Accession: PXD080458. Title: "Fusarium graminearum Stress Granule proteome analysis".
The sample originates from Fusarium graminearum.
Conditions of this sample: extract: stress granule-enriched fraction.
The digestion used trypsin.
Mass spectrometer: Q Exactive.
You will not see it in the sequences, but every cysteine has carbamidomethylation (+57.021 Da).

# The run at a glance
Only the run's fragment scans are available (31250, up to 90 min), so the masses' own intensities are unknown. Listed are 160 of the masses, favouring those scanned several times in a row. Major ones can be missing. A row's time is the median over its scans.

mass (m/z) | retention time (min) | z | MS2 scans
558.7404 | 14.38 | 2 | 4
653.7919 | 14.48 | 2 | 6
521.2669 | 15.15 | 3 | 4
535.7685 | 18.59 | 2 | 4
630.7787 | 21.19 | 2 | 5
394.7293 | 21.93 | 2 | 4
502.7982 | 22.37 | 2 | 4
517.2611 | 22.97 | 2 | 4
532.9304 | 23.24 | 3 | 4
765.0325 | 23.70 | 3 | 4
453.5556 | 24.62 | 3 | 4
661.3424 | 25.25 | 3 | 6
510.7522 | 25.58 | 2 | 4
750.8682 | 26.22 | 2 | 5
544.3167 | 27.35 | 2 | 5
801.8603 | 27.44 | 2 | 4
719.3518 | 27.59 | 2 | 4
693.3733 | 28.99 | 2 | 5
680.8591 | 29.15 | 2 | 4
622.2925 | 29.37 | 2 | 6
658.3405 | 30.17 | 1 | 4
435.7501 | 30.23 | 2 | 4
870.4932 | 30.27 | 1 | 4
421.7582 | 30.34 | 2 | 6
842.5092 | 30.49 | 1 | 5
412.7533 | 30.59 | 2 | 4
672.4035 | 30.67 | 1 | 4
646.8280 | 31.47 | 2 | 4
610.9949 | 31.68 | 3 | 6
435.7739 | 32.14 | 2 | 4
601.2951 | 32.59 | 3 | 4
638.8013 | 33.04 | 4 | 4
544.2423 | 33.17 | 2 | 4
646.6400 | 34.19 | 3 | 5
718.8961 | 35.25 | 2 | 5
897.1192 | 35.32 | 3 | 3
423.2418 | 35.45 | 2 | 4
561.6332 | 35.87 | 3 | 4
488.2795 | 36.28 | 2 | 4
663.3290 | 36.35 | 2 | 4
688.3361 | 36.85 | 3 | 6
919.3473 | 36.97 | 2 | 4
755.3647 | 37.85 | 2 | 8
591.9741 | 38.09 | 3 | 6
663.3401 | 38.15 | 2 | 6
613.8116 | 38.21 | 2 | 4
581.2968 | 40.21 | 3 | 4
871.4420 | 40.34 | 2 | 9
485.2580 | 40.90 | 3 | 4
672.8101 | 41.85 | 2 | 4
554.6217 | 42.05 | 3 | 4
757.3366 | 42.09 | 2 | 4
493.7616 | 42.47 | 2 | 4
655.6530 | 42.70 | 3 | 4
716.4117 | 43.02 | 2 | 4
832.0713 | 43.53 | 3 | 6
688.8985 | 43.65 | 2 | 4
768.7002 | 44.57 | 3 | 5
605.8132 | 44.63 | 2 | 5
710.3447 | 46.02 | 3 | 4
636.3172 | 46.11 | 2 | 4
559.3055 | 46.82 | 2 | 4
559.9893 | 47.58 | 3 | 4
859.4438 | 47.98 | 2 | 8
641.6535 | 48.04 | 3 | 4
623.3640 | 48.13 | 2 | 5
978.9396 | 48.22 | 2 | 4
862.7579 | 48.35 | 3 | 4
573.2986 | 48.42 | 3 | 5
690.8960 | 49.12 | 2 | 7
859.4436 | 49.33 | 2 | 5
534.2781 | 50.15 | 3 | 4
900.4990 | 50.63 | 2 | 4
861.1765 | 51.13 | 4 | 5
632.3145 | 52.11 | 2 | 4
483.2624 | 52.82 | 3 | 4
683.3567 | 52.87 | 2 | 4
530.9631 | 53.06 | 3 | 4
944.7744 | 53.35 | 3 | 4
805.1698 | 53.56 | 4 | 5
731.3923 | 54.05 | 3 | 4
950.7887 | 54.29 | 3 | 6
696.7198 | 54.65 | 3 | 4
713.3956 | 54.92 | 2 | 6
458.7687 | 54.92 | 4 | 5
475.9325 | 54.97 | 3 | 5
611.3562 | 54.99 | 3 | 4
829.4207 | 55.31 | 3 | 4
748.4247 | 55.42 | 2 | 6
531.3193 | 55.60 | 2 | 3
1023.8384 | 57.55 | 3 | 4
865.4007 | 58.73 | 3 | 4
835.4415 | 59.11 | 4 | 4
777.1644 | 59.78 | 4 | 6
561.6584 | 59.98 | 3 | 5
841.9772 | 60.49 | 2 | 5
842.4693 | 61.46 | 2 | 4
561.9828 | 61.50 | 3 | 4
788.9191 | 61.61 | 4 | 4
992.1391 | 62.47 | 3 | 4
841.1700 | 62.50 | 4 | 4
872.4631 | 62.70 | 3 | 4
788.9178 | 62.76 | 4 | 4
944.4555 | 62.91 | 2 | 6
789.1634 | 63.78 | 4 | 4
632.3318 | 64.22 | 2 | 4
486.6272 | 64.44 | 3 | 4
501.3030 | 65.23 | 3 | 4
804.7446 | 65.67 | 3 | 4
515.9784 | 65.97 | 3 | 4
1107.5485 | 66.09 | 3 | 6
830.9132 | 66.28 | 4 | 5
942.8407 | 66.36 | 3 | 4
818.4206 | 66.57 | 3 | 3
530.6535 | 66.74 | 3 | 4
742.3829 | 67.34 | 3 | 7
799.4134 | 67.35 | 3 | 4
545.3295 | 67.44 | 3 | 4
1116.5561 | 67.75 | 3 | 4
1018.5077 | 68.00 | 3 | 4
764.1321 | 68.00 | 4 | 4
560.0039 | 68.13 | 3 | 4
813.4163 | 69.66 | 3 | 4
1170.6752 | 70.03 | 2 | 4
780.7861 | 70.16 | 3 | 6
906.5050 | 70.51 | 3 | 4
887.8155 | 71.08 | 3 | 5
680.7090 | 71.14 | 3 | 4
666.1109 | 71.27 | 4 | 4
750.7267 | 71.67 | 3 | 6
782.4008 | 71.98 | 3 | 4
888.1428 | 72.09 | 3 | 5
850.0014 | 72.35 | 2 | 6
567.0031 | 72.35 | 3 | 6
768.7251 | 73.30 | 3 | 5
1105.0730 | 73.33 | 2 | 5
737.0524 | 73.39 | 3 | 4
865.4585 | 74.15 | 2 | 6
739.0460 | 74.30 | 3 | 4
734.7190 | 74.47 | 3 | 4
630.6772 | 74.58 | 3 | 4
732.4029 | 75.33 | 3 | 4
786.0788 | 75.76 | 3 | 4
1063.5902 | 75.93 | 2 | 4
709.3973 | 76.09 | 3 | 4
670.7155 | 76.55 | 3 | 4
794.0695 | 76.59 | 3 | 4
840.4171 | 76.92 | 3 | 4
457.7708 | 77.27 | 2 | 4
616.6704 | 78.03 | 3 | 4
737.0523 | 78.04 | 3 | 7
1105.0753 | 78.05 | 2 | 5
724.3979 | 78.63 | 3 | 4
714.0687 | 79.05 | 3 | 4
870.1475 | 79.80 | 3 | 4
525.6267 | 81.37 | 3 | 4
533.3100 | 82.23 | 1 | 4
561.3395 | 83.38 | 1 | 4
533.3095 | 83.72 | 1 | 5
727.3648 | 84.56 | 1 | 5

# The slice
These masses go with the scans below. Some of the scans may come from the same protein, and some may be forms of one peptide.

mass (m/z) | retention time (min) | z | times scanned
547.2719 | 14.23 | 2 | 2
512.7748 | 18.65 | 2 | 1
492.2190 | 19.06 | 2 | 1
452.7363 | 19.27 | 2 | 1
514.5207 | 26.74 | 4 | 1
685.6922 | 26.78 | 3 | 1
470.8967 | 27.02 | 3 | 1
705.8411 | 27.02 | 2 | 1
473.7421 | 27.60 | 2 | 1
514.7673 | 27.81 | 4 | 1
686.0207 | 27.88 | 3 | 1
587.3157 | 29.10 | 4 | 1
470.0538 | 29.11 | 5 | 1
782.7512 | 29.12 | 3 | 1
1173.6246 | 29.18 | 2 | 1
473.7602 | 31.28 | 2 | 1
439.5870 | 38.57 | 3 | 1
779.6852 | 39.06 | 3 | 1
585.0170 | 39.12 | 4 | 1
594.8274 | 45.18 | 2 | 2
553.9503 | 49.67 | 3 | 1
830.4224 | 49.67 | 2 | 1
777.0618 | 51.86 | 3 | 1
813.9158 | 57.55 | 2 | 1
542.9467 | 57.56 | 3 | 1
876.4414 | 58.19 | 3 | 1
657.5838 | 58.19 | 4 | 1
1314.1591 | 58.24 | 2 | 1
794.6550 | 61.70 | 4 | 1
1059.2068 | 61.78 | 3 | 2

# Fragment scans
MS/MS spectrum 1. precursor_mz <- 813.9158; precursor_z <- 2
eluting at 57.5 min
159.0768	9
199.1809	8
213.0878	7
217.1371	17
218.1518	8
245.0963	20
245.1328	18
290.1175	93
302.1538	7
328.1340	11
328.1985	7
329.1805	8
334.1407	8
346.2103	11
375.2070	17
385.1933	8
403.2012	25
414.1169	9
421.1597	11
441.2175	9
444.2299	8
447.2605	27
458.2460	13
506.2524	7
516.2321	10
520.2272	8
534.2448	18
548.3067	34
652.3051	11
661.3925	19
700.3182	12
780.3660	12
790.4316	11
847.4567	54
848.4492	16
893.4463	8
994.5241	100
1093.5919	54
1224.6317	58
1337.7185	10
Identified fragments: 218.15 -> y2 +AK, 346.21 -> y3 +Q, 447.26 -> y4 +T, 548.31 -> y5 +T, 661.39 -> y6 +I, 790.43 -> y7 +E, 847.46 -> y8 +G, 994.52 -> y9 +F, 1093.59 -> y10 +V, 1224.63 -> y11 +M, 1337.72 -> y12 +I, 159.08 -> b2 +TG, 290.12 -> b3 +M, 403.20 -> b4 +I, 534.24 -> b5 +M, 328.20 -> y3-H2O, 329.18 -> y3-NH3, 385.19 -> b4-H2O, 516.23 -> b5-H2O, 375.21 -> a4, 506.25 -> a5, 217.14 -> int(MI-CO), 245.13 -> int(MI), 302.15 -> int(GMI), 334.14 -> int(FGE)
Best candidate: TGMIMVFGEITTQAK, firm, 99%

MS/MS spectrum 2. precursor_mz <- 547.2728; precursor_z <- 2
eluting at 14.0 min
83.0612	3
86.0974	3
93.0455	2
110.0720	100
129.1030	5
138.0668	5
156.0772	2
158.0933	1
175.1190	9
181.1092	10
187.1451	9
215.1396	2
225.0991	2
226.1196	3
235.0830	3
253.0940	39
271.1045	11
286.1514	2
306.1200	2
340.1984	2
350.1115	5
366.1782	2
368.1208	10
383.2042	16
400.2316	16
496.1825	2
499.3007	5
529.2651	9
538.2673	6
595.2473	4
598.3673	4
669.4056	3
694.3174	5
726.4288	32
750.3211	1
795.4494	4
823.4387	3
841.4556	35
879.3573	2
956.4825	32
Identified fragments: 175.12 -> y1 +R, 400.23 -> y3 +PQ, 499.30 -> y4 +V, 598.37 -> y5 +V, 669.41 -> y6 +A, 726.43 -> y7 +G, 841.46 -> y8 +N[+0.9840], 956.48 -> y9 +D, 253.09 -> b2 +HD, 368.12 -> b3 +N[+0.9840], 496.18 -> b5 +GA, 595.25 -> b6 +V, 694.32 -> b7 +V, 158.09 -> y1-NH3, 286.15 -> y2-NH3, 383.20 -> y3-NH3, 235.08 -> b2-H2O, 350.11 -> b3-H2O, 225.10 -> a2, 538.27 -> parent-H2O++, 226.12 -> int(PQ), 110.07 -> immonium H
Best candidate: HDN[+0.9840]GAVVPQR, firm, 99%

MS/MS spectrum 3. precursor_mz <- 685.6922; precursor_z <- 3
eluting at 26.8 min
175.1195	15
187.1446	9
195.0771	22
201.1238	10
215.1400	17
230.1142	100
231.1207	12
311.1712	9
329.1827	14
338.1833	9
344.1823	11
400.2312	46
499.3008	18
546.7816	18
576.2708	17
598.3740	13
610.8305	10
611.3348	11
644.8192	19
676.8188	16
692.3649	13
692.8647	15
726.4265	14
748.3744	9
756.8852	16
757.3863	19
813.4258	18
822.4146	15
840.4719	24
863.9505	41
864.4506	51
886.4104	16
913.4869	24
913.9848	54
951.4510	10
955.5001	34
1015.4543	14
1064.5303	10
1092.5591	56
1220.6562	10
Relative to scan 2, this peptide measures about 961.52 Da heavier. Recurring here: scan 2's y1, y3, y4, y5 and y7.
Identified fragments: 175.12 -> y1 +R, 400.23 -> y3 +PQ, 499.30 -> y4 +V, 598.37 -> y5 +V, 726.43 -> y7 +GA, 840.47 -> y8 +N, 955.50 -> y9 +D, 1092.56 -> y10 +H, 546.78 -> y10++, 1220.66 -> y11 +K, 610.83 -> y11++, 692.36 -> y12++ +Y, 756.89 -> y13++ +E, 813.43 -> y14++ +I, 863.95 -> y15++ +T, 913.49 -> y16++ +V, 230.11 -> b2 +TQ, 329.18 -> b3 +V, 748.37 -> y13-NH3++, 311.17 -> b3-H2O, 187.14 -> int(TI-CO), 201.12 -> int(VT), 215.14 -> int(TI), 344.18 -> int(TIE), 611.33 -> y11++ 13C, 692.86 -> y12++ 13C, 757.39 -> y13++ 13C, 864.45 -> y15++ 13C
Best candidate: TQVTIEYKHDNGAVVPQR, firm, 99%

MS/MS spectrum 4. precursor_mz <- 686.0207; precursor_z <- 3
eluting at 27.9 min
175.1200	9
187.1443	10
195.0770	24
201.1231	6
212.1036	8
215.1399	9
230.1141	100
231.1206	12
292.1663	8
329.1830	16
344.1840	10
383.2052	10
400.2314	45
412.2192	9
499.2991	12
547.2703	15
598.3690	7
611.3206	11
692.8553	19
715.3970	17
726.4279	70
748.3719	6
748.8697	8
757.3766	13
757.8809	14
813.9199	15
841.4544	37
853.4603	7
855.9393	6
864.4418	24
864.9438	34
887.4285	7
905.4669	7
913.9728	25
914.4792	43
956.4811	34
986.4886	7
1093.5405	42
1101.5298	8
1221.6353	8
Against scan 3, this peptide measures about 0.99 Da heavier. Shared peaks include that scan's b2, b3, y1, y3, y4, y5 and y7. Moved by the same mass, divided by the ion's charge: that scan's y8 to 841.45, y9 to 956.48, y10 to 1093.54, y10++ to 547.27, y11 to 1221.64.
Identified fragments: 175.12 -> y1 +R, 400.23 -> y3 +PQ, 499.30 -> y4 +V, 598.37 -> y5 +V, 726.43 -> y7 +GA, 841.45 -> y8 +N[+0.9840], 956.48 -> y9 +D, 1093.54 -> y10 +H, 547.27 -> y10++, 1221.64 -> y11 +K, 611.32 -> y11++, 692.86 -> y12++ +Y, 757.38 -> y13++ +E, 813.92 -> y14++ +I, 864.44 -> y15++ +T, 913.97 -> y16++ +V, 230.11 -> b2 +TQ, 329.18 -> b3 +V, 383.21 -> y3-NH3, 748.37 -> y13-H2O++, 905.47 -> y16-NH3++, 212.10 -> b2-H2O, 412.22 -> b4-H2O, 187.14 -> int(TI-CO), 201.12 -> int(VT), 215.14 -> int(TI), 292.17 -> int(YK), 344.18 -> int(TIE), 748.87 -> y13-H2O++ 13C, 757.88 -> y13++ 13C, 864.94 -> y15++ 13C, 914.48 -> y16++ 13C
Best candidate: TQVTIEYKHDN[+0.9840]GAVVPQR, firm, 99%

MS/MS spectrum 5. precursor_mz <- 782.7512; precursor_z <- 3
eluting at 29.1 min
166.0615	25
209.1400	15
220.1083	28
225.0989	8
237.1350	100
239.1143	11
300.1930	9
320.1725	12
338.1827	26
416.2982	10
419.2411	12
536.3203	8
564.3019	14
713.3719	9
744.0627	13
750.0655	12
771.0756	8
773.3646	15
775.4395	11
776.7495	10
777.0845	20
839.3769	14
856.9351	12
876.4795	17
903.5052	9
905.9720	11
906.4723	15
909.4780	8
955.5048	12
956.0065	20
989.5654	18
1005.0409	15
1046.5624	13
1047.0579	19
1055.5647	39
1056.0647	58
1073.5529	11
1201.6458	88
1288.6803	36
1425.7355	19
Identified fragments: 416.30 -> y3 +LRK, 775.44 -> y6 +TEE, 876.48 -> y7 +T, 989.57 -> y8 +I, 1201.65 -> y10 +PD, 1288.68 -> y11 +S, 1425.74 -> y12 +H, 713.37 -> y12++, 905.97 -> y16++, 955.50 -> y17++ +V, 1005.04 -> y18++ +V, 1055.56 -> y19++ +T, 237.14 -> b2 +VH, 338.18 -> b3 +T, 536.32 -> b5 +VV, 1046.56 -> y19-H2O++, 1047.06 -> y19-NH3++, 320.17 -> b3-H2O, 419.24 -> b4-H2O, 903.51 -> b9-H2O, 564.30 -> b11-H2O++, 209.14 -> a2, 776.75 -> parent-H2O+++, 777.08 -> parent-NH3+++, 225.10 -> int(HS), 239.11 -> int(HT), 300.19 -> int(TVV), 906.47 -> y16++ 13C, 956.01 -> y17++ 13C, 1056.06 -> y19++ 13C
Best candidate: VHTVVVSAQHSPDITTEELRK, firm, 99%

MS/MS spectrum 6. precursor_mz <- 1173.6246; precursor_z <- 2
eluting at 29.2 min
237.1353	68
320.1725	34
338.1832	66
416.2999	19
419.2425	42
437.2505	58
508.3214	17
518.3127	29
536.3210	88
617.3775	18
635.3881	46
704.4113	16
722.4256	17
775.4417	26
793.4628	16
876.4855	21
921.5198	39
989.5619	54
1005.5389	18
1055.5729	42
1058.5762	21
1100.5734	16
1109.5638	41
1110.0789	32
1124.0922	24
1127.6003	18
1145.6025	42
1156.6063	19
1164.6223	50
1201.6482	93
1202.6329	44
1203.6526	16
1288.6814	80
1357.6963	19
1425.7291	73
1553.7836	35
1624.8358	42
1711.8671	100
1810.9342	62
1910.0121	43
Same neutral mass as scan 5, at another charge and at about the same time. The peaks in common include scan 5's y3, y6, y7, y8, y10, y11, y12 and y19++.
Identified fragments: 416.30 -> y3 +LRK, 775.44 -> y6 +TEE, 876.49 -> y7 +T, 989.56 -> y8 +I, 1201.65 -> y10 +PD, 1288.68 -> y11 +S, 1425.73 -> y12 +H, 1553.78 -> y13 +Q, 1624.84 -> y14 +A, 1711.87 -> y15 +S, 1810.93 -> y16 +V, 1910.01 -> y17 +V, 1055.57 -> y19++ +TV, 1124.09 -> y20++ +H, 237.14 -> b2 +VH, 338.18 -> b3 +T, 437.25 -> b4 +V, 536.32 -> b5 +V, 635.39 -> b6 +V, 722.43 -> b7 +S, 793.46 -> b8 +A, 921.52 -> b9 +Q, 1058.58 -> b10 +H, 1145.60 -> b11 +S, 1357.70 -> b13 +PD, 1100.57 -> b20++, 320.17 -> b3-H2O, 419.24 -> b4-H2O, 518.31 -> b5-H2O, 617.38 -> b6-H2O, 704.41 -> b7-H2O, 1127.60 -> b11-H2O, 1164.62 -> parent-H2O++
Best candidate: VHTVVVSAQHSPDITTEELRK, firm, 99%

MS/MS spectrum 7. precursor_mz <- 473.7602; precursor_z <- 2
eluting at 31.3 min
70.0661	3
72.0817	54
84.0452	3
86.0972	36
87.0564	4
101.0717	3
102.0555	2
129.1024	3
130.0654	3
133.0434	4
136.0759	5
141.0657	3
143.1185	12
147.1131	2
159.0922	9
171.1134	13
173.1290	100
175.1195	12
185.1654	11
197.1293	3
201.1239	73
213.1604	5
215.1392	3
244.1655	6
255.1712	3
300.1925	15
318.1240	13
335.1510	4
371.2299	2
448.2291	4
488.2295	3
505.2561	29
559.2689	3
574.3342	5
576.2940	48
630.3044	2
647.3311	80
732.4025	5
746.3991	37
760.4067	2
Identified fragments: 175.12 -> y1 +R, 335.15 -> y2 +C, 505.26 -> y4 +GL, 576.29 -> y5 +A, 647.33 -> y6 +A, 746.40 -> y7 +V, 201.12 -> b2 +SL, 300.19 -> b3 +V, 371.23 -> b4 +A, 318.12 -> y2-NH3, 488.23 -> y4-NH3, 559.27 -> y5-NH3, 630.30 -> y6-NH3, 173.13 -> a2, 143.12 -> int(VA-CO), 171.11 -> int(VA), 185.17 -> int(LV-CO), 213.16 -> int(LV), 72.08 -> immonium V, 86.10 -> immonium L/I, 133.04 -> immonium C(cam)
Best candidate: SLVAAGLCR, firm, 99%

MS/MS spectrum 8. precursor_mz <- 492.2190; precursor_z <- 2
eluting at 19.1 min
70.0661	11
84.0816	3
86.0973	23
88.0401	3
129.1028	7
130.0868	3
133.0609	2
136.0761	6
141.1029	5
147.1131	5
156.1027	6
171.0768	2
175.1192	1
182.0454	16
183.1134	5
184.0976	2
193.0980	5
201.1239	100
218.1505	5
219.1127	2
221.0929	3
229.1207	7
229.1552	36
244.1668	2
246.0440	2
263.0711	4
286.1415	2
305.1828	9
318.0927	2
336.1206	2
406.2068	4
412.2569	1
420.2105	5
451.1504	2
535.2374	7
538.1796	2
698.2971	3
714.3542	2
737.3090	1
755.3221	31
Identified fragments: 147.11 -> y1 +K, 218.15 -> y2 +A, 305.18 -> y3 +S, 420.21 -> y4 +D, 535.24 -> y5 +D, 698.30 -> y6 +Y, 755.32 -> y7 +G, 229.12 -> b2 +DI, 286.14 -> b3 +G, 129.10 -> y1-H2O, 130.09 -> y1-NH3, 737.31 -> y7-H2O, 88.04 -> a1, 201.12 -> a2, 193.10 -> int(GY-CO), 221.09 -> int(GY), 318.09 -> int(DDS), 336.12 -> int(GYD), 451.15 -> int(GYDD), 84.08 -> immonium K-NH3, 86.10 -> immonium L/I, 136.08 -> immonium Y
Best candidate: DIGYDDSAK, firm, 99%

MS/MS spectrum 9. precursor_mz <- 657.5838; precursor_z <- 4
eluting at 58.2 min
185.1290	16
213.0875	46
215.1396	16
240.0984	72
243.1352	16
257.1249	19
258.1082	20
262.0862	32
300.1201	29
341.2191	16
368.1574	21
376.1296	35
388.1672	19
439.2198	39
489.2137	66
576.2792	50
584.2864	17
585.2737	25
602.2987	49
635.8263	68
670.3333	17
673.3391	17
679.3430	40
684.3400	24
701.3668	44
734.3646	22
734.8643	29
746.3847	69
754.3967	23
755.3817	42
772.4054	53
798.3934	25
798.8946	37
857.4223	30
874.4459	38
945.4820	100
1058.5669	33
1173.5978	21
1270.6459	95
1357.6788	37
Identified fragments: 439.22 -> y3 +YEK, 576.28 -> y4 +H, 746.38 -> y6 +GL, 874.45 -> y7 +Q, 945.48 -> y8 +A, 1058.57 -> y9 +I, 1173.60 -> y10 +D, 635.83 -> y11++ +P, 679.34 -> y12++ +S, 262.09 -> b2 +TC, 376.13 -> b3 +N, 489.21 -> b4 +L, 602.30 -> b5 +L, 701.37 -> b6 +V, 772.41 -> b7 +A, 1270.65 -> b11, 1357.68 -> b12 +S, 857.42 -> y7-NH3, 670.33 -> y12-H2O++, 734.36 -> y13-H2O++, 734.86 -> y13-NH3++, 798.39 -> y14-H2O++, 798.89 -> y14-NH3++, 584.29 -> b5-H2O, 585.27 -> b5-NH3, 684.34 -> b6-NH3, 754.40 -> b7-H2O, 755.38 -> b7-NH3, 185.13 -> int(AI), 213.09 -> int(PD), 215.14 -> int(IE-CO), 240.10 -> int(EQ-H2O), 243.14 -> int(IE), 257.12 -> int(QQ), 258.11 -> int(EQ), 300.12 -> int(SPD), 341.22 -> int(NLL), 388.17 -> int(CNL)
Best candidate: TCNLLVAIEQQSPDIAQGLHYEK, firm, 99%

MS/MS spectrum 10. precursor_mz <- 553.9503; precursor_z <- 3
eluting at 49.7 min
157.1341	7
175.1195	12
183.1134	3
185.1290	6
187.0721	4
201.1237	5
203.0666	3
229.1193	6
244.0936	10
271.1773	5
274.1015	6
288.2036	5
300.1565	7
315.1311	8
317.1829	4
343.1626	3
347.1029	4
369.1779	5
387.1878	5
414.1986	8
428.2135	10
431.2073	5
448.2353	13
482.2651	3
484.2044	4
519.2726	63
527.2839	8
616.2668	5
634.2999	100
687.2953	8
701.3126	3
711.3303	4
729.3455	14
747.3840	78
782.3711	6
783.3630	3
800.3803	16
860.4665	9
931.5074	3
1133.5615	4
Identified fragments: 175.12 -> y1 +R, 288.20 -> y2 +L, 448.24 -> y3 +C, 519.27 -> y4 +A, 634.30 -> y5 +D, 747.38 -> y6 +L, 860.47 -> y7 +I, 931.51 -> y8 +A, 1133.56 -> y10 +SD, 185.13 -> b2 +IA, 300.16 -> b3 +D, 428.21 -> b4 +Q, 527.28 -> b5 +V, 729.35 -> b7 +SD, 800.38 -> b8 +A, 271.18 -> y2-NH3, 431.21 -> y3-NH3, 711.33 -> b7-H2O, 782.37 -> b8-H2O, 157.13 -> a2, 187.07 -> int(AD), 201.12 -> int(LD-CO), 203.07 -> int(SD), 229.12 -> int(LD), 244.09 -> int(DQ), 315.13 -> int(ADQ), 343.16 -> int(DQV), 347.10 -> int(DAC), 387.19 -> int(SDAI), 414.20 -> int(ADQV)
Best candidate: IADQVSDAILDACLR, firm, 99%

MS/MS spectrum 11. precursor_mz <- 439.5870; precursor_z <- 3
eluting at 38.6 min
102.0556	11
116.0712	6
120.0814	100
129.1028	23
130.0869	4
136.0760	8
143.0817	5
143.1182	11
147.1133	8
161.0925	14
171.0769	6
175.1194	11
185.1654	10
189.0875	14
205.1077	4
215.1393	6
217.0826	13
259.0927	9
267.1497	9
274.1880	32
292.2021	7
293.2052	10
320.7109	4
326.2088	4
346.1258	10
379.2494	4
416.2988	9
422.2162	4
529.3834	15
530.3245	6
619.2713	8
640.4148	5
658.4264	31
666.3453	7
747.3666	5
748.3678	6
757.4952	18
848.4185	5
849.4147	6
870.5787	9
Identified fragments: 147.11 -> y1 +K, 416.30 -> y3 +IR, 529.38 -> y4 +I, 658.43 -> y5 +E, 757.50 -> y6 +V, 379.25 -> y6++, 870.58 -> y7 +L, 189.09 -> b2 +TS, 129.10 -> y1-H2O, 130.09 -> y1-NH3, 640.41 -> y5-H2O, 320.71 -> y5-H2O++, 171.08 -> b2-H2O, 161.09 -> a2, 346.13 -> int(SEE), 102.06 -> immonium E
Best candidate: TSEELVEIIRK, firm, 99%

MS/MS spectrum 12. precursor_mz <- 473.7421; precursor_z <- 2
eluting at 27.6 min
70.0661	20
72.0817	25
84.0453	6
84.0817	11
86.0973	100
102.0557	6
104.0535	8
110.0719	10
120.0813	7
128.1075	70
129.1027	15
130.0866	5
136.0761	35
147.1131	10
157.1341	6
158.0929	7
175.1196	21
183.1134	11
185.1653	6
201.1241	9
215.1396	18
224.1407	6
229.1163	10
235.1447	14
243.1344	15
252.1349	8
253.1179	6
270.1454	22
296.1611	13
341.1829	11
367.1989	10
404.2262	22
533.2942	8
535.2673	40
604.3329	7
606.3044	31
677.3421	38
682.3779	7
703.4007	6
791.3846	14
Identified fragments: 175.12 -> y1 +R, 404.23 -> y4 +SAA, 535.27 -> y5 +M, 606.30 -> y6 +A, 677.34 -> y7 +A, 791.38 -> y8 +N, 270.15 -> b2 +[+42.0106]-LN, 341.18 -> b3 +A, 158.09 -> y1-NH3, 252.13 -> b2-H2O, 253.12 -> b2-NH3, 128.11 -> a1, 86.10 -> immonium L/I, 104.05 -> immonium M
Best candidate: [+42.0106]-LNAAMSAAR, fair, 80%

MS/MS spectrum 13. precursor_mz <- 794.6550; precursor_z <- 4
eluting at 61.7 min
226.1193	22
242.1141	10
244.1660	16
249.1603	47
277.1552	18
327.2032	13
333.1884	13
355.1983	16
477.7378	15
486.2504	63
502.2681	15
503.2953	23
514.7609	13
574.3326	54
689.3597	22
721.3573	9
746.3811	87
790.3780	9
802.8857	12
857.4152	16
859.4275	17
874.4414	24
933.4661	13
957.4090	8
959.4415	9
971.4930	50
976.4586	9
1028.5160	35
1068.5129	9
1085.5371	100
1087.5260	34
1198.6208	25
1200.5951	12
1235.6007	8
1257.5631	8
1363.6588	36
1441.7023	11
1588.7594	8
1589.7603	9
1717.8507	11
Identified fragments: 333.19 -> y3 +TGR, 503.30 -> y5 +GL, 574.33 -> y6 +A, 689.36 -> y7 +D, 746.38 -> y8 +G, 874.44 -> y9 +Q, 971.49 -> y10 +P, 486.25 -> y10++, 1028.52 -> y11 +G, 514.76 -> y11++, 1085.54 -> y12 +G, 1198.62 -> y13 +I, 277.16 -> b2 +YL, 1235.60 -> b10, 1363.66 -> b11 +Q, 802.89 -> b14++ +PSG, 1717.85 -> b15 +L, 859.43 -> b15++, 857.42 -> y9-NH3, 477.74 -> y10-NH3++, 1068.51 -> y12-NH3, 249.16 -> a2, 226.12 -> int(QP), 242.11 -> int(PSG), 355.20 -> int(PSGL), 502.27 -> int(PSGLF)
Best candidate: YLSDETIYHIQPSGLFIIGGPQGDAGLTGR, firm, 99%

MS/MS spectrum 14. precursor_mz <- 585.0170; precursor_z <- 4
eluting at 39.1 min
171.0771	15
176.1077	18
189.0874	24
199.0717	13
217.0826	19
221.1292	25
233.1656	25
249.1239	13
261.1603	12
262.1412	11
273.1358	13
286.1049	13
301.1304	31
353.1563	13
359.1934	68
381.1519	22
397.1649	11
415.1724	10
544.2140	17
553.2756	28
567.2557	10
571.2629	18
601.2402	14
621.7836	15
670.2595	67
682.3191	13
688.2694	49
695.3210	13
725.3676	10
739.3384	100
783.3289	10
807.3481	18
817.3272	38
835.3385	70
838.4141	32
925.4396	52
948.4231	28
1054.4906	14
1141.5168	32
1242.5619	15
Identified fragments: 262.14 -> y2 +DK, 359.19 -> y3 +P, 553.28 -> y5 +GH, 682.32 -> y6 +E, 739.34 -> y7 +G, 838.41 -> y8 +V, 925.44 -> y9 +S, 1054.49 -> y10 +E, 1141.52 -> y11 +S, 571.26 -> y11++, 1242.56 -> y12 +T, 621.78 -> y12++, 695.32 -> y13++ +F, 301.13 -> b2 +HY, 415.17 -> b3 +N, 544.21 -> b4 +E, 601.24 -> b5 +G, 688.27 -> b6 +S, 835.34 -> b7 +F, 948.42 -> b8 +L, 397.16 -> b3-H2O, 670.26 -> b6-H2O, 817.33 -> b7-H2O, 273.14 -> a2, 807.35 -> a7, 171.08 -> int(TS-H2O), 189.09 -> int(TS), 199.07 -> int(SE-H2O), 217.08 -> int(SE), 221.13 -> int(FT-CO), 233.17 -> int(FL-CO), 249.12 -> int(FT), 261.16 -> int(FL), 381.15 -> int(GEGH)
Best candidate: HYNEGSFLFTSESVGEGHPDK, firm, 99%

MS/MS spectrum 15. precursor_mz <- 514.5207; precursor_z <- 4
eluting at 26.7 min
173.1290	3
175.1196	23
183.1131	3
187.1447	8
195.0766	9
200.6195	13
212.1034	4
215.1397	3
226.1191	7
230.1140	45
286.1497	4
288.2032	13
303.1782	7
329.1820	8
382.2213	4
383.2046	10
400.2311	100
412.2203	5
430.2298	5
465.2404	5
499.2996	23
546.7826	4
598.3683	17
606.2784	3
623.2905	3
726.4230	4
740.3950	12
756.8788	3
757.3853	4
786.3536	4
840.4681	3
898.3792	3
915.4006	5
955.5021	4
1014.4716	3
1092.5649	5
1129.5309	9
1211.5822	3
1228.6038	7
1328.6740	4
The same neutral mass as scan 3, in a different charge state and at about the same time. Shared peaks include that scan's y4, y5, y7, y8, y9, y10, y10++ and y13++.
Identified fragments: 175.12 -> y1 +R, 303.18 -> y2 +Q, 400.23 -> y3 +P, 200.62 -> y3++, 499.30 -> y4 +V, 598.37 -> y5 +V, 726.42 -> y7 +GA, 840.47 -> y8 +N, 955.50 -> y9 +D, 1092.56 -> y10 +H, 546.78 -> y10++, 756.88 -> y13++ +EYK, 230.11 -> b2 +TQ, 329.18 -> b3 +V, 430.23 -> b4 +T, 286.15 -> y2-NH3, 382.22 -> y3-H2O, 383.20 -> y3-NH3, 212.10 -> b2-H2O, 412.22 -> b4-H2O, 187.14 -> int(TI-CO), 215.14 -> int(TI), 226.12 -> int(PQ), 757.39 -> y13++ 13C
Best candidate: TQVTIEYKHDNGAVVPQR, firm, 99%

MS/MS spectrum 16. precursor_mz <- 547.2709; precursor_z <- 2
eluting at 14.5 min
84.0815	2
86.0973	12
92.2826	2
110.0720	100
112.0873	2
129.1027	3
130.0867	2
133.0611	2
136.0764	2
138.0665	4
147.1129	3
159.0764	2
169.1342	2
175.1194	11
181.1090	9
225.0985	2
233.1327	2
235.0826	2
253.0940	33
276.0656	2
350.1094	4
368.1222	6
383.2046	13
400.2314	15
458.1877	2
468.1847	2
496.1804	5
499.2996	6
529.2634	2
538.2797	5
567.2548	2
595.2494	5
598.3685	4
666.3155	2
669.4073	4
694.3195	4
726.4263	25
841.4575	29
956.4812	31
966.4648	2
Same precursor as scan 2. Shared peaks include that scan's y1, y3, y4, y5, y6, y7, y8 and y9.
Identified fragments: 175.12 -> y1 +R, 400.23 -> y3 +PQ, 499.30 -> y4 +V, 598.37 -> y5 +V, 669.41 -> y6 +A, 726.43 -> y7 +G, 841.46 -> y8 +N[+0.9840], 956.48 -> y9 +D, 253.09 -> b2 +HD, 368.12 -> b3 +N[+0.9840], 496.18 -> b5 +GA, 595.25 -> b6 +V, 694.32 -> b7 +V, 383.20 -> y3-NH3, 235.08 -> b2-H2O, 350.11 -> b3-H2O, 225.10 -> a2, 468.18 -> a5, 567.25 -> a6, 110.07 -> immonium H, 112.09 -> immonium R-NH3
Best candidate: HDN[+0.9840]GAVVPQR, firm, 99%

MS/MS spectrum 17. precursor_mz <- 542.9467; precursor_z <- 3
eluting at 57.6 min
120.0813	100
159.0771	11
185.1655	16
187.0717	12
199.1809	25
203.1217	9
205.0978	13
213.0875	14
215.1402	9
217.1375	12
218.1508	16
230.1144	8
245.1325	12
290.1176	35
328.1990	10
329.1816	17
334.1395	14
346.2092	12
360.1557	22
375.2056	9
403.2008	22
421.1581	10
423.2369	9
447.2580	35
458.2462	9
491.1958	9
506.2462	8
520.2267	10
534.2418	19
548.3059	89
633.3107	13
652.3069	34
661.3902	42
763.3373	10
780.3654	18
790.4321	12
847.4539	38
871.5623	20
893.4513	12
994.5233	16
Same neutral mass as scan 1, at another charge and at about the same time. Shared peaks include scan 1's y2, y3, y4, y5, y6, y7, y8 and y9.
Identified fragments: 218.15 -> y2 +AK, 346.21 -> y3 +Q, 447.26 -> y4 +T, 548.31 -> y5 +T, 661.39 -> y6 +I, 790.43 -> y7 +E, 847.45 -> y8 +G, 994.52 -> y9 +F, 159.08 -> b2 +TG, 290.12 -> b3 +M, 403.20 -> b4 +I, 534.24 -> b5 +M, 633.31 -> b6 +V, 328.20 -> y3-H2O, 329.18 -> y3-NH3, 375.21 -> a4, 506.25 -> a5, 187.07 -> int(GE), 205.10 -> int(FG), 215.14 -> int(IT), 217.14 -> int(MI-CO), 230.11 -> int(TQ), 245.13 -> int(MI), 334.14 -> int(FGE), 120.08 -> immonium F
Best candidate: TGMIMVFGEITTQAK, firm, 99%

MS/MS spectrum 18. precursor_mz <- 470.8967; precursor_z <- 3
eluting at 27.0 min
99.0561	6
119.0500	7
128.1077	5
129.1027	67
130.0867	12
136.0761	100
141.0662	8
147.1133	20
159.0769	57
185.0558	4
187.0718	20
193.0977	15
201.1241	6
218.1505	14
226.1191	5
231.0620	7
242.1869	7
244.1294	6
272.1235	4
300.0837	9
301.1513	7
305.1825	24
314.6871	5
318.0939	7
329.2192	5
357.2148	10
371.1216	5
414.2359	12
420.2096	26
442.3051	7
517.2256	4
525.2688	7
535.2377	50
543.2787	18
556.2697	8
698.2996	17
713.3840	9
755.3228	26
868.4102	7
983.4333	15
Compared with scan 8, this peptide measures about 427.24 Da heavier. The peaks in common include that scan's y1, y2, y3, y4, y5, y6 and y7. Moved by the same mass: scan 8's b3 to 713.38 (b7 here).
Identified fragments: 147.11 -> y1 +K, 218.15 -> y2 +A, 305.18 -> y3 +S, 420.21 -> y4 +D, 535.24 -> y5 +D, 698.30 -> y6 +Y, 755.32 -> y7 +G, 868.41 -> y8 +I, 983.43 -> y9 +D, 556.27 -> y10++ +K, 187.07 -> b2 +DA, 543.28 -> b5 +IKD, 713.38 -> b7 +IG, 129.10 -> y1-H2O, 130.09 -> y1-NH3, 201.12 -> y2-NH3, 517.23 -> y5-H2O, 525.27 -> b5-H2O, 159.08 -> a2, 231.06 -> int(DD), 242.19 -> int(IK), 244.13 -> int(KD), 300.08 -> int(DDS-H2O), 318.09 -> int(DDS), 357.21 -> int(IKD), 414.24 -> int(KDIG), 136.08 -> immonium Y
Best candidate: DAIKDIGYDDSAK, firm, 99%

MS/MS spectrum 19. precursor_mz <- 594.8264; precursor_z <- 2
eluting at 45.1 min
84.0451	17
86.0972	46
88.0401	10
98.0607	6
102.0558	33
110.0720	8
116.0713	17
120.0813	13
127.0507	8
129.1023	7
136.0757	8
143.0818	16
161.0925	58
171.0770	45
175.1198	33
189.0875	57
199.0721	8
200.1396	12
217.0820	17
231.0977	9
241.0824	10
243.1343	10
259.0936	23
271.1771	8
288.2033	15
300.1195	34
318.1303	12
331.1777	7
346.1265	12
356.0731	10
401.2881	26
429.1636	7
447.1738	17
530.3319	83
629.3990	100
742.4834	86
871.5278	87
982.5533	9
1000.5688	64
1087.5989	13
Against scan 11, this peptide measures about 128.10 Da lighter. The peaks in common include that scan's b2. Shifted by that mass: scan 11's y3 to 288.20 (y2 here), y4 to 401.29 (y3 here), y5 to 530.33 (y4 here), y6 to 629.40 (y5 here), y7 to 742.48 (y6 here).
Identified fragments: 175.12 -> y1 +R, 288.20 -> y2 +I, 401.29 -> y3 +I, 530.33 -> y4 +E, 629.40 -> y5 +V, 742.48 -> y6 +L, 871.53 -> y7 +E, 1000.57 -> y8 +E, 1087.60 -> y9 +S, 189.09 -> b2 +TS, 318.13 -> b3 +E, 447.17 -> b4 +E, 271.18 -> y2-NH3, 982.55 -> y8-H2O, 171.08 -> b2-H2O, 300.12 -> b3-H2O, 429.16 -> b4-H2O, 161.09 -> a2, 199.07 -> int(SE-H2O), 217.08 -> int(SE), 231.10 -> int(EE-CO), 241.08 -> int(EE-H2O), 243.13 -> int(EL), 259.09 -> int(EE), 346.13 -> int(SEE), 84.05 -> immonium E-H2O, 86.10 -> immonium L/I, 102.06 -> immonium E
Best candidate: TSEELVEIIR, firm, 99%

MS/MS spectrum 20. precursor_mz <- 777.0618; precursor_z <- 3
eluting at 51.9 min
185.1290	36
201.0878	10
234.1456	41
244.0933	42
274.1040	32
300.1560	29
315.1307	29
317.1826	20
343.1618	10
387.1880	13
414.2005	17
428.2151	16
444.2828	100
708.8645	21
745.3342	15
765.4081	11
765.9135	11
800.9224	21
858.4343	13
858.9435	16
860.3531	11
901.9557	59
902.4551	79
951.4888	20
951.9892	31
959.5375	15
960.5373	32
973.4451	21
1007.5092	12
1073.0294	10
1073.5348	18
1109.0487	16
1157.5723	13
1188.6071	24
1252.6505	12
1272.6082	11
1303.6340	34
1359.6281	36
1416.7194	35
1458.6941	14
Against scan 10, the neutral mass is about 669.33 Da heavier. The peaks in common include scan 10's b2, b3 and b4. Shifted by that mass: that scan's y4 to 1188.61 (y10 here), y5 to 1303.63 (y11 here), y6 to 1416.72 (y12 here).
Identified fragments: 234.15 -> y2 +SK, 444.28 -> y4 +PL, 1188.61 -> y10, 1303.63 -> y11 +D, 1416.72 -> y12 +L, 708.86 -> y12++, 765.41 -> y13++ +I, 800.92 -> y14++ +A, 858.43 -> y15++ +D, 901.96 -> y16++ +S, 951.49 -> y17++ +V, 1073.03 -> y19++ +DQ, 185.13 -> b2 +IA, 300.16 -> b3 +D, 428.22 -> b4 +Q, 244.09 -> int(DQ), 274.10 -> int(SDA), 315.13 -> int(ADQ), 343.16 -> int(DQV), 387.19 -> int(SDAI), 414.20 -> int(ADQV), 765.91 -> y13++ 13C, 858.94 -> y15++ 13C, 902.46 -> y16++ 13C, 951.99 -> y17++ 13C, 1073.53 -> y19++ 13C
Best candidate: IADQVSDAILDACLREDPLSK, firm, 99%

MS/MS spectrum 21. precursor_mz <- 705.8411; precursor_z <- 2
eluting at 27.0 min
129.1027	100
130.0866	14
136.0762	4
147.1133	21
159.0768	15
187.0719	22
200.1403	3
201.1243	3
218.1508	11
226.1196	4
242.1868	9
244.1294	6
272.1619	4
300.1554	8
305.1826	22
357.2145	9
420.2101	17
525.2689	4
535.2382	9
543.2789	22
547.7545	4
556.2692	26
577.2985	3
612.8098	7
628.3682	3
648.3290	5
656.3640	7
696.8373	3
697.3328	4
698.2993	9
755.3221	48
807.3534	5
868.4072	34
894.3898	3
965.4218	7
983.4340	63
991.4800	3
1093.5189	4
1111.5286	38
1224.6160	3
The same neutral mass as scan 18, in a different charge state and at about the same time. Shared peaks include that scan's y3, y4, y5, y6, y7, y8, y9 and y10++.
Identified fragments: 147.11 -> y1 +K, 218.15 -> y2 +A, 305.18 -> y3 +S, 420.21 -> y4 +D, 535.24 -> y5 +D, 698.30 -> y6 +Y, 755.32 -> y7 +G, 868.41 -> y8 +I, 983.43 -> y9 +D, 1111.53 -> y10 +K, 556.27 -> y10++, 1224.62 -> y11 +I, 612.81 -> y11++, 648.33 -> y12++ +A, 187.07 -> b2 +DA, 300.16 -> b3 +I, 543.28 -> b5 +KD, 656.36 -> b6 +I, 991.48 -> b9 +GYD, 129.10 -> y1-H2O, 130.09 -> y1-NH3, 200.14 -> y2-H2O, 201.12 -> y2-NH3, 965.42 -> y9-H2O, 1093.52 -> y10-H2O, 547.75 -> y10-NH3++, 525.27 -> b5-H2O, 159.08 -> a2, 272.16 -> a3, 628.37 -> a6, 696.84 -> parent-H2O++, 697.33 -> parent-NH3++, 242.19 -> int(IK), 244.13 -> int(KD), 357.21 -> int(IKD), 136.08 -> immonium Y
Best candidate: DAIKDIGYDDSAK, firm, 99%

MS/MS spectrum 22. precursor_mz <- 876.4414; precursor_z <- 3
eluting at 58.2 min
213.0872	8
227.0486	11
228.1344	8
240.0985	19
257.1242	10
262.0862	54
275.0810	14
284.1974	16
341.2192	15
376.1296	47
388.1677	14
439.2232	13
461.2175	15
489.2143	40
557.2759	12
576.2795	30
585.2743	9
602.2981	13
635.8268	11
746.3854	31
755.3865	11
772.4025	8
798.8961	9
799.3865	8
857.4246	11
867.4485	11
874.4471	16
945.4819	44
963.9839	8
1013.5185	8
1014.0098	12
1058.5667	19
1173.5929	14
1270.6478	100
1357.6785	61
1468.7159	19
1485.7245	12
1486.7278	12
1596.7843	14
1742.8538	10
The same neutral mass as scan 9, in a different charge state and at about the same time. The peaks in common include that scan's y3, y4, y6, y7, y8, y9, y10 and y11++.
Identified fragments: 439.22 -> y3 +YEK, 576.28 -> y4 +H, 746.39 -> y6 +GL, 874.45 -> y7 +Q, 945.48 -> y8 +A, 1058.57 -> y9 +I, 1173.59 -> y10 +D, 635.83 -> y11++ +P, 1485.72 -> y13 +QS, 1742.85 -> y15 +EQ, 963.98 -> y17++ +AI, 1013.52 -> y18++ +V, 262.09 -> b2 +TC, 376.13 -> b3 +N, 489.21 -> b4 +L, 602.30 -> b5 +L, 772.40 -> b7 +VA, 1270.65 -> b11, 1357.68 -> b12 +S, 857.42 -> y7-NH3, 1468.72 -> y13-NH3, 798.90 -> y14-NH3++, 585.27 -> b5-NH3, 461.22 -> a4, 213.09 -> int(PD), 228.13 -> int(NL), 257.12 -> int(QQ), 275.08 -> int(CN), 284.20 -> int(LVA), 341.22 -> int(NLL), 388.17 -> int(CNL), 1486.73 -> y13 13C
Best candidate: TCNLLVAIEQQSPDIAQGLHYEK, firm, 99%

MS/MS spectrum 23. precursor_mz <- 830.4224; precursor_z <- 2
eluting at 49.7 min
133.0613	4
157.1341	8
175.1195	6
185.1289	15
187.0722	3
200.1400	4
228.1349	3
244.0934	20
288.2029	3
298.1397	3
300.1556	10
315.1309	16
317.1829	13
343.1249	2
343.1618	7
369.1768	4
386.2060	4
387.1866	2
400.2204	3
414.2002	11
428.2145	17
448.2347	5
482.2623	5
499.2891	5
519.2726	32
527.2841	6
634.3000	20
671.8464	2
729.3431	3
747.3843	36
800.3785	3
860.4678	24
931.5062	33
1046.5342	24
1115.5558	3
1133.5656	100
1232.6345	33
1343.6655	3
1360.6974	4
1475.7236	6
The same neutral mass as scan 10, at another charge and at about the same time. Recurring here: that scan's y2, y3, y4, y5, y6, y7, y8 and y10.
Identified fragments: 175.12 -> y1 +R, 288.20 -> y2 +L, 448.23 -> y3 +C, 519.27 -> y4 +A, 634.30 -> y5 +D, 747.38 -> y6 +L, 860.47 -> y7 +I, 931.51 -> y8 +A, 1046.53 -> y9 +D, 1133.57 -> y10 +S, 1232.63 -> y11 +V, 1360.70 -> y12 +Q, 1475.72 -> y13 +D, 185.13 -> b2 +IA, 300.16 -> b3 +D, 428.21 -> b4 +Q, 527.28 -> b5 +V, 729.34 -> b7 +SD, 800.38 -> b8 +A, 1115.56 -> y10-H2O, 1343.67 -> y12-NH3, 671.85 -> y12-H2O++, 157.13 -> a2, 400.22 -> a4, 499.29 -> a5, 187.07 -> int(AD), 200.14 -> int(QV-CO), 228.13 -> int(QV), 244.09 -> int(DQ), 315.13 -> int(ADQ), 343.16 -> int(DQV), 387.19 -> int(SDAI), 414.20 -> int(ADQV)
Best candidate: IADQVSDAILDACLR, firm, 99%

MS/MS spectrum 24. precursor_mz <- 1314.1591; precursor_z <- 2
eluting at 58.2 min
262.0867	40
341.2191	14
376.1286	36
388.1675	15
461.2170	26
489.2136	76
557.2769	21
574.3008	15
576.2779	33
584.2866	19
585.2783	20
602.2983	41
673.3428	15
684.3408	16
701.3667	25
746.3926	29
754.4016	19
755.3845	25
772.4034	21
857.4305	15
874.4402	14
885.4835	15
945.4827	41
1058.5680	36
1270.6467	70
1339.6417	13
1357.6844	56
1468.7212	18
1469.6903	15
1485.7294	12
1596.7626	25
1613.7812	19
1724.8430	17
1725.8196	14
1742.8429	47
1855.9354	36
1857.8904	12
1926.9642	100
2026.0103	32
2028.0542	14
The same neutral mass as scan 22, in a different charge state and at about the same time. The peaks in common include that scan's b12, y4, y6, y7, y8, y9, y13 and y15.
Identified fragments: 576.28 -> y4, 746.39 -> y6 +GL, 874.44 -> y7 +Q, 945.48 -> y8 +A, 1058.57 -> y9 +I, 1485.73 -> y13, 1613.78 -> y14 +Q, 1742.84 -> y15 +E, 1855.94 -> y16 +I, 1926.96 -> y17 +A, 2026.01 -> y18 +V, 262.09 -> b2 +TC, 376.13 -> b3 +N, 489.21 -> b4 +L, 602.30 -> b5 +L, 701.37 -> b6 +V, 772.40 -> b7 +A, 885.48 -> b8 +I, 1270.65 -> b11 +EQQ, 1357.68 -> b12 +S, 857.43 -> y7-NH3, 1468.72 -> y13-NH3, 1596.76 -> y14-NH3, 1724.84 -> y15-H2O, 1725.82 -> y15-NH3, 584.29 -> b5-H2O, 585.28 -> b5-NH3, 684.34 -> b6-NH3, 754.40 -> b7-H2O, 755.38 -> b7-NH3, 461.22 -> a4, 574.30 -> a5, 341.22 -> int(NLL), 388.17 -> int(CNL)
Best candidate: TCNLLVAIEQQSPDIAQGLHYEK, firm, 99%

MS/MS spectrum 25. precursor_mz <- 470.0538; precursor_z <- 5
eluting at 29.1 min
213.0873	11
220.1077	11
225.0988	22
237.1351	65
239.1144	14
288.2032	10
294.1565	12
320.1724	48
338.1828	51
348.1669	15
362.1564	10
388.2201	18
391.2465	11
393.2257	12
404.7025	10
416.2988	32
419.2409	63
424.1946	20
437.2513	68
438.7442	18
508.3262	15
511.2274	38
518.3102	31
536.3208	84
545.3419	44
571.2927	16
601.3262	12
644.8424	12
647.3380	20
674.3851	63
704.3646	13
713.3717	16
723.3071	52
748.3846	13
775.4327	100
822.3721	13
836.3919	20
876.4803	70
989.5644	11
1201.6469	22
The same neutral mass as scan 5, at another charge and at about the same time. The peaks in common include that scan's b3, b5, y3, y6, y7, y8, y10 and y12++.
Identified fragments: 416.30 -> y3 +LRK, 545.34 -> y4 +E, 674.39 -> y5 +E, 775.43 -> y6 +T, 388.22 -> y6++, 876.48 -> y7 +T, 438.74 -> y7++, 989.56 -> y8 +I, 1201.65 -> y10 +PD, 601.33 -> y10++, 644.84 -> y11++ +S, 713.37 -> y12++ +H, 571.29 -> y15+++ +SAQ, 237.14 -> b2 +VH, 338.18 -> b3 +T, 437.25 -> b4 +V, 536.32 -> b5 +V, 704.36 -> y12-H2O++, 320.17 -> b3-H2O, 419.24 -> b4-H2O, 518.31 -> b5-H2O, 508.33 -> a5, 213.09 -> int(PD), 225.10 -> int(HS), 239.11 -> int(HT), 424.19 -> int(SAQH)
Best candidate: VHTVVVSAQHSPDITTEELRK, firm, 99%

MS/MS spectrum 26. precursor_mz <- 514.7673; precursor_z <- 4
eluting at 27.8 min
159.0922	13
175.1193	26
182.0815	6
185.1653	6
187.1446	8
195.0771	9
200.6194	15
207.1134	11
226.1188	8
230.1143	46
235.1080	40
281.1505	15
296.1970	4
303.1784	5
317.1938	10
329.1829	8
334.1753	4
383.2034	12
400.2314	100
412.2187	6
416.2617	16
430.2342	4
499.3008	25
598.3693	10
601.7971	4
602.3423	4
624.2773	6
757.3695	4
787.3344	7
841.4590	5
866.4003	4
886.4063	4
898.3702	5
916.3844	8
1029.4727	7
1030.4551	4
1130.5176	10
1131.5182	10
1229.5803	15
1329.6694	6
The same neutral mass as scan 4, at another charge and at about the same time. The peaks in common include scan 4's b2, b3, y1, y3, y4, y5, y8 and y13++.
Identified fragments: 175.12 -> y1 +R, 303.18 -> y2 +Q, 400.23 -> y3 +P, 200.62 -> y3++, 499.30 -> y4 +V, 598.37 -> y5 +V, 841.46 -> y8 +N[+0.9840]GA, 757.37 -> y13++, 230.11 -> b2 +TQ, 329.18 -> b3 +V, 430.23 -> b4 +T, 383.20 -> y3-NH3, 412.22 -> b4-H2O, 226.12 -> int(PQ), 296.20 -> int(VVP)
Best candidate: TQVTIEYKHDN[+0.9840]GAVVPQR, good, 95%

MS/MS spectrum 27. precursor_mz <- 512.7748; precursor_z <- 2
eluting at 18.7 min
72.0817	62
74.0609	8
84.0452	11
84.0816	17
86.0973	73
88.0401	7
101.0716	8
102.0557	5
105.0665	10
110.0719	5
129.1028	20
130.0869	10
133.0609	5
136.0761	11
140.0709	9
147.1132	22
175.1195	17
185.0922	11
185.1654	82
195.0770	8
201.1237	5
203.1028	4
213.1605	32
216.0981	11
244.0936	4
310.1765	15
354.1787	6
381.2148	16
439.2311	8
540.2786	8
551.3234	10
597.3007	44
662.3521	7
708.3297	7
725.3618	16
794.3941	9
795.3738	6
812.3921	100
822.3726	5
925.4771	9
Identified fragments: 175.12 -> y1 +R, 439.23 -> y3 +YT, 540.28 -> y4 +T, 597.30 -> y5 +G, 725.36 -> y6 +Q, 812.39 -> y7 +S, 925.48 -> y8 +L, 213.16 -> b2 +VL, 708.33 -> y6-NH3, 354.18 -> y6-H2O++, 185.17 -> a2, 201.12 -> int(LS), 216.10 -> int(SQ), 72.08 -> immonium V, 74.06 -> immonium T, 84.05 -> immonium Q-NH3, 86.10 -> immonium L/I, 101.07 -> immonium Q, 136.08 -> immonium Y
Best candidate: VLSQGTYTR, firm, 99%

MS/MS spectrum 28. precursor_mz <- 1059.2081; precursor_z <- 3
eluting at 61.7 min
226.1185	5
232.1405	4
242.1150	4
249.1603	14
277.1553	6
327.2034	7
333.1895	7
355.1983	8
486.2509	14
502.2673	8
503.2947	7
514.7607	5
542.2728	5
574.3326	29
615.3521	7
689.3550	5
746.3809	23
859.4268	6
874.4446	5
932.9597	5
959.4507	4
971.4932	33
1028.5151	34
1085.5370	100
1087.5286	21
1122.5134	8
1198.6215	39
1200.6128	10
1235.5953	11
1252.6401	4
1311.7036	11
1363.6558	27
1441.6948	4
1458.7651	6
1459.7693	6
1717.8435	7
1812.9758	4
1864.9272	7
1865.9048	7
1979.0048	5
The same neutral mass as scan 13, at another charge and at about the same time. Shared peaks include scan 13's y8, y9, y10, y10++, y11, y11++, y12 and y13.
Identified fragments: 232.14 -> y2 +GR, 333.19 -> y3 +T, 503.29 -> y5 +GL, 574.33 -> y6 +A, 689.36 -> y7 +D, 746.38 -> y8 +G, 874.44 -> y9 +Q, 971.49 -> y10 +P, 486.25 -> y10++, 1028.52 -> y11 +G, 514.76 -> y11++, 1085.54 -> y12 +G, 1198.62 -> y13 +I, 1311.70 -> y14 +I, 1458.77 -> y15 +F, 1812.98 -> y19, 277.16 -> b2 +YL, 1122.51 -> b9, 1235.60 -> b10 +I, 1363.66 -> b11 +Q, 1717.84 -> b15, 859.43 -> b15++, 1864.93 -> b16 +F, 932.96 -> b16++, 249.16 -> a2, 226.12 -> int(QP), 242.12 -> int(PSG), 355.20 -> int(PSGL), 502.27 -> int(PSGLF), 542.27 -> int(YHIQ), 615.35 -> int(PSGLFI), 1459.77 -> y15 13C
Best candidate: YLSDETIYHIQPSGLFIIGGPQGDAGLTGR, firm, 98%

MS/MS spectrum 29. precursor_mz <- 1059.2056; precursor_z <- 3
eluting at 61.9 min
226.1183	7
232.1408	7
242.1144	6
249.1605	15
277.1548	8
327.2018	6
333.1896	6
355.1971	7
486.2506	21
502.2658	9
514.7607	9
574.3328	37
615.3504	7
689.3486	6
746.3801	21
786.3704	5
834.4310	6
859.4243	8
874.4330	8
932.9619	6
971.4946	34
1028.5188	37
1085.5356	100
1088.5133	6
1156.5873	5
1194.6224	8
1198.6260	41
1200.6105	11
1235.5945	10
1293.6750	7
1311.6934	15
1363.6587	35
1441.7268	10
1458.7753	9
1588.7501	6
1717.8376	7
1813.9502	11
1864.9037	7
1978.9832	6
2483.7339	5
The same neutral mass as scan 13, at another charge and at about the same time. Recurring here: that scan's y8, y9, y10, y10++, y11, y11++, y12 and y13.
Identified fragments: 232.14 -> y2 +GR, 333.19 -> y3 +T, 574.33 -> y6 +AGL, 746.38 -> y8 +GD, 874.43 -> y9 +Q, 971.49 -> y10 +P, 486.25 -> y10++, 1028.52 -> y11 +G, 514.76 -> y11++, 1085.54 -> y12 +G, 1198.63 -> y13 +I, 1311.69 -> y14 +I, 1458.78 -> y15 +F, 277.15 -> b2 +YL, 1235.59 -> b10, 1363.66 -> b11 +Q, 1717.84 -> b15, 859.42 -> b15++, 1864.90 -> b16 +F, 932.96 -> b16++, 1441.73 -> y15-NH3, 249.16 -> a2, 226.12 -> int(QP), 242.11 -> int(PSG), 355.20 -> int(PSGL), 502.27 -> int(PSGLF), 615.35 -> int(PSGLFI)
Best candidate: YLSDETIYHIQPSGLFIIGGPQGDAGLTGR, firm, 99%

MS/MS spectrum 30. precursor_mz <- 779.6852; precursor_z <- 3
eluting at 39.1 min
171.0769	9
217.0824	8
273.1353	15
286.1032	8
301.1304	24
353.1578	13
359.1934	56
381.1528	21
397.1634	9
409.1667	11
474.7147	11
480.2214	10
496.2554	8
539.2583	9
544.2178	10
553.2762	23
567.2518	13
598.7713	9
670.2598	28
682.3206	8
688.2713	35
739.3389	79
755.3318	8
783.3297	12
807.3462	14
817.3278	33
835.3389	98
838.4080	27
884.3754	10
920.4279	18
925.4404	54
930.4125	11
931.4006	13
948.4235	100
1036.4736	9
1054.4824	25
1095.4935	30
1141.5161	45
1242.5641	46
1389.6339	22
Same neutral mass as scan 14, at another charge and at about the same time. Shared peaks include that scan's y5, y6, y7, y8, y9, y10, y11 and y12.
Identified fragments: 359.19 -> y3 +PDK, 496.26 -> y4 +H, 553.28 -> y5 +G, 682.32 -> y6 +E, 739.34 -> y7 +G, 838.41 -> y8 +V, 925.44 -> y9 +S, 1054.48 -> y10 +E, 1141.52 -> y11 +S, 1242.56 -> y12 +T, 1389.63 -> y13 +F, 301.13 -> b2 +HY, 544.22 -> b4 +NE, 688.27 -> b6 +GS, 835.34 -> b7 +F, 948.42 -> b8 +L, 474.71 -> b8++, 1095.49 -> b9 +F, 598.77 -> b10++ +T, 1036.47 -> y10-H2O, 397.16 -> b3-H2O, 670.26 -> b6-H2O, 817.33 -> b7-H2O, 409.17 -> b7-H2O++, 930.41 -> b8-H2O, 931.40 -> b8-NH3, 884.38 -> b16-NH3++, 273.14 -> a2, 807.35 -> a7, 920.43 -> a8, 217.08 -> int(SE), 381.15 -> int(GEGH)
Best candidate: HYNEGSFLFTSESVGEGHPDK, firm, 99%

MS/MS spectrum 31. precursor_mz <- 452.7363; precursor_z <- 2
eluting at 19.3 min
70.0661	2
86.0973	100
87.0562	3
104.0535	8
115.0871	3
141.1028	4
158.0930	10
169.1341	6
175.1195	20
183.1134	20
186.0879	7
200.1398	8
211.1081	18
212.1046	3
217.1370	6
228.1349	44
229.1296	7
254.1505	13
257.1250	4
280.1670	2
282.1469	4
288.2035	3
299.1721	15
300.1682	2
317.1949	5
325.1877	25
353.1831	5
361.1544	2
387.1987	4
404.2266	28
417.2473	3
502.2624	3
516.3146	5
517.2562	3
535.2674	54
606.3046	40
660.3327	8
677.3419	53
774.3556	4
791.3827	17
Identified fragments: 175.12 -> y1 +R, 317.19 -> y3 +AA, 404.23 -> y4 +S, 535.27 -> y5 +M, 606.30 -> y6 +A, 677.34 -> y7 +A, 791.38 -> y8 +N, 228.13 -> b2 +LN, 299.17 -> b3 +A, 158.09 -> y1-NH3, 229.13 -> y2-NH3, 300.17 -> y3-NH3, 387.20 -> y4-NH3, 517.26 -> y5-H2O, 774.36 -> y8-NH3, 211.11 -> b2-NH3, 282.15 -> b3-NH3, 353.18 -> b4-NH3, 200.14 -> a2, 186.09 -> int(NA), 257.13 -> int(NAA), 361.15 -> int(AAMS), 86.10 -> immonium L/I, 87.06 -> immonium N, 104.05 -> immonium M
Best candidate: LNAAMSAAR, firm, 99%

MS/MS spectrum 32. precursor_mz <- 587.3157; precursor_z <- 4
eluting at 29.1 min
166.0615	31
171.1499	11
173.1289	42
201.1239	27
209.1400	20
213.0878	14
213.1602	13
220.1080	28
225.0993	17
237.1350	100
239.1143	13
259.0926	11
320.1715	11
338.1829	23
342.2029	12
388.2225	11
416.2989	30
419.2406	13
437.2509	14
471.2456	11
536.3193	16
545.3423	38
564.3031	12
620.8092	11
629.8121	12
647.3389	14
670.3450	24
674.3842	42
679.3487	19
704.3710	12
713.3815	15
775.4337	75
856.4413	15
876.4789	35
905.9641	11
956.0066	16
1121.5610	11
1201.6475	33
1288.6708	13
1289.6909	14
Same neutral mass as scan 6, in a different charge state and at about the same time. Recurring here: scan 6's b3, b4, b5, y3, y6, y7, y10 and y11.
Identified fragments: 416.30 -> y3 +LRK, 545.34 -> y4 +E, 674.38 -> y5 +E, 775.43 -> y6 +T, 388.22 -> y6++, 876.48 -> y7 +T, 1201.65 -> y10 +PDI, 1288.67 -> y11 +S, 856.44 -> y15++, 905.96 -> y16++ +V, 237.14 -> b2 +VH, 338.18 -> b3 +T, 437.25 -> b4 +V, 536.32 -> b5 +V, 679.35 -> b13++, 704.37 -> y12-H2O++, 320.17 -> b3-H2O, 419.24 -> b4-H2O, 564.30 -> b11-H2O++, 670.35 -> b13-H2O++, 209.14 -> a2, 173.13 -> int(TV-CO), 201.12 -> int(TV), 213.09 -> int(PD), 225.10 -> int(HS), 239.11 -> int(HT), 259.09 -> int(EE)
Best candidate: VHTVVVSAQHSPDITTEELRK, firm, 99%

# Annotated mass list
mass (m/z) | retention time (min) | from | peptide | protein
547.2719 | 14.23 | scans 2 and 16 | HDN[+0.9840]GAVVPQR | S-adenosylmethionine synthase (I1RA94)
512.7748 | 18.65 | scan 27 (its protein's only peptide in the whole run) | VLSQGTYTR | 3-hydroxyisobutyryl-CoA hydrolase (A0A2H3FHK8) (rests on one peptide)
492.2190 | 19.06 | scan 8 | DIGYDDSAK | S-adenosylmethionine synthase (I1RA94)
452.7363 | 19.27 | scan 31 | LNAAMSAAR | S-adenosylmethionine synthase (I1RA94)
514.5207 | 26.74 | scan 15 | TQVTIEYKHDNGAVVPQR | S-adenosylmethionine synthase (I1RA94)
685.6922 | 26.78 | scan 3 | TQVTIEYKHDNGAVVPQR | S-adenosylmethionine synthase (I1RA94)
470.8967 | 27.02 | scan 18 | DAIKDIGYDDSAK | S-adenosylmethionine synthase (I1RA94)
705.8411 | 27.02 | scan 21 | DAIKDIGYDDSAK | S-adenosylmethionine synthase (I1RA94)
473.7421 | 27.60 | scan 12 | [+42.0106]-LNAAMSAAR (uncertain) | S-adenosylmethionine synthase (I1RA94), if the peptide is right
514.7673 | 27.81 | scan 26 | TQVTIEYKHDN[+0.9840]GAVVPQR | S-adenosylmethionine synthase (I1RA94)
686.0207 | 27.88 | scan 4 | TQVTIEYKHDN[+0.9840]GAVVPQR | S-adenosylmethionine synthase (I1RA94)
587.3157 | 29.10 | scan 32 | VHTVVVSAQHSPDITTEELRK | S-adenosylmethionine synthase (I1RA94)
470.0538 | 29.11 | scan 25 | VHTVVVSAQHSPDITTEELRK | S-adenosylmethionine synthase (I1RA94)
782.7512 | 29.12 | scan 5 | VHTVVVSAQHSPDITTEELRK | S-adenosylmethionine synthase (I1RA94)
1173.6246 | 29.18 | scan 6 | VHTVVVSAQHSPDITTEELRK | S-adenosylmethionine synthase (I1RA94)
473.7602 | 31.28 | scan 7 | SLVAAGLCR | S-adenosylmethionine synthase (I1RA94)
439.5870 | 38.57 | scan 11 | TSEELVEIIRK | S-adenosylmethionine synthase (I1RA94)
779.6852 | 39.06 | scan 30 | HYNEGSFLFTSESVGEGHPDK | S-adenosylmethionine synthase (I1RA94)
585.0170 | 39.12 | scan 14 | HYNEGSFLFTSESVGEGHPDK | S-adenosylmethionine synthase (I1RA94)
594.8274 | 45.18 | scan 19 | TSEELVEIIR | S-adenosylmethionine synthase (I1RA94)
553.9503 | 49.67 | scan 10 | IADQVSDAILDACLR | S-adenosylmethionine synthase (I1RA94)
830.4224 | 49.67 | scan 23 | IADQVSDAILDACLR | S-adenosylmethionine synthase (I1RA94)
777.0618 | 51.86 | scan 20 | IADQVSDAILDACLREDPLSK | S-adenosylmethionine synthase (I1RA94)
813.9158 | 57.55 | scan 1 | TGMIMVFGEITTQAK | S-adenosylmethionine synthase (I1RA94)
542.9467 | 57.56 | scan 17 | TGMIMVFGEITTQAK | S-adenosylmethionine synthase (I1RA94)
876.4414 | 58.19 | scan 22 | TCNLLVAIEQQSPDIAQGLHYEK | S-adenosylmethionine synthase (I1RA94)
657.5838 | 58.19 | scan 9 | TCNLLVAIEQQSPDIAQGLHYEK | S-adenosylmethionine synthase (I1RA94)
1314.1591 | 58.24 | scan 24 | TCNLLVAIEQQSPDIAQGLHYEK | S-adenosylmethionine synthase (I1RA94)
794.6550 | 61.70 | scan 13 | YLSDETIYHIQPSGLFIIGGPQGDAGLTGR | S-adenosylmethionine synthase (I1RA94)
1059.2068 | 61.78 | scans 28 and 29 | YLSDETIYHIQPSGLFIIGGPQGDAGLTGR | S-adenosylmethionine synthase (I1RA94)

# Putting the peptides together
- Scans 1, 2, 3, 4, 5, 6, 7, 8, 9, 10, 11, 13, 14, 15, 16, 17, 18, 19, 20, 21, 22, 23, 24, 25, 26, 28, 29, 30, 31 and 32: 15 peptides of S-adenosylmethionine synthase (FG00421.1, I1RA94, Gibberella zeae). These scans cover residues 18-59, 68-82, 91-103, 109-131, 166-174, 188-226, 241-270, 310-318 and 347-357 of its 402 residues. Scan 12 may belong here too.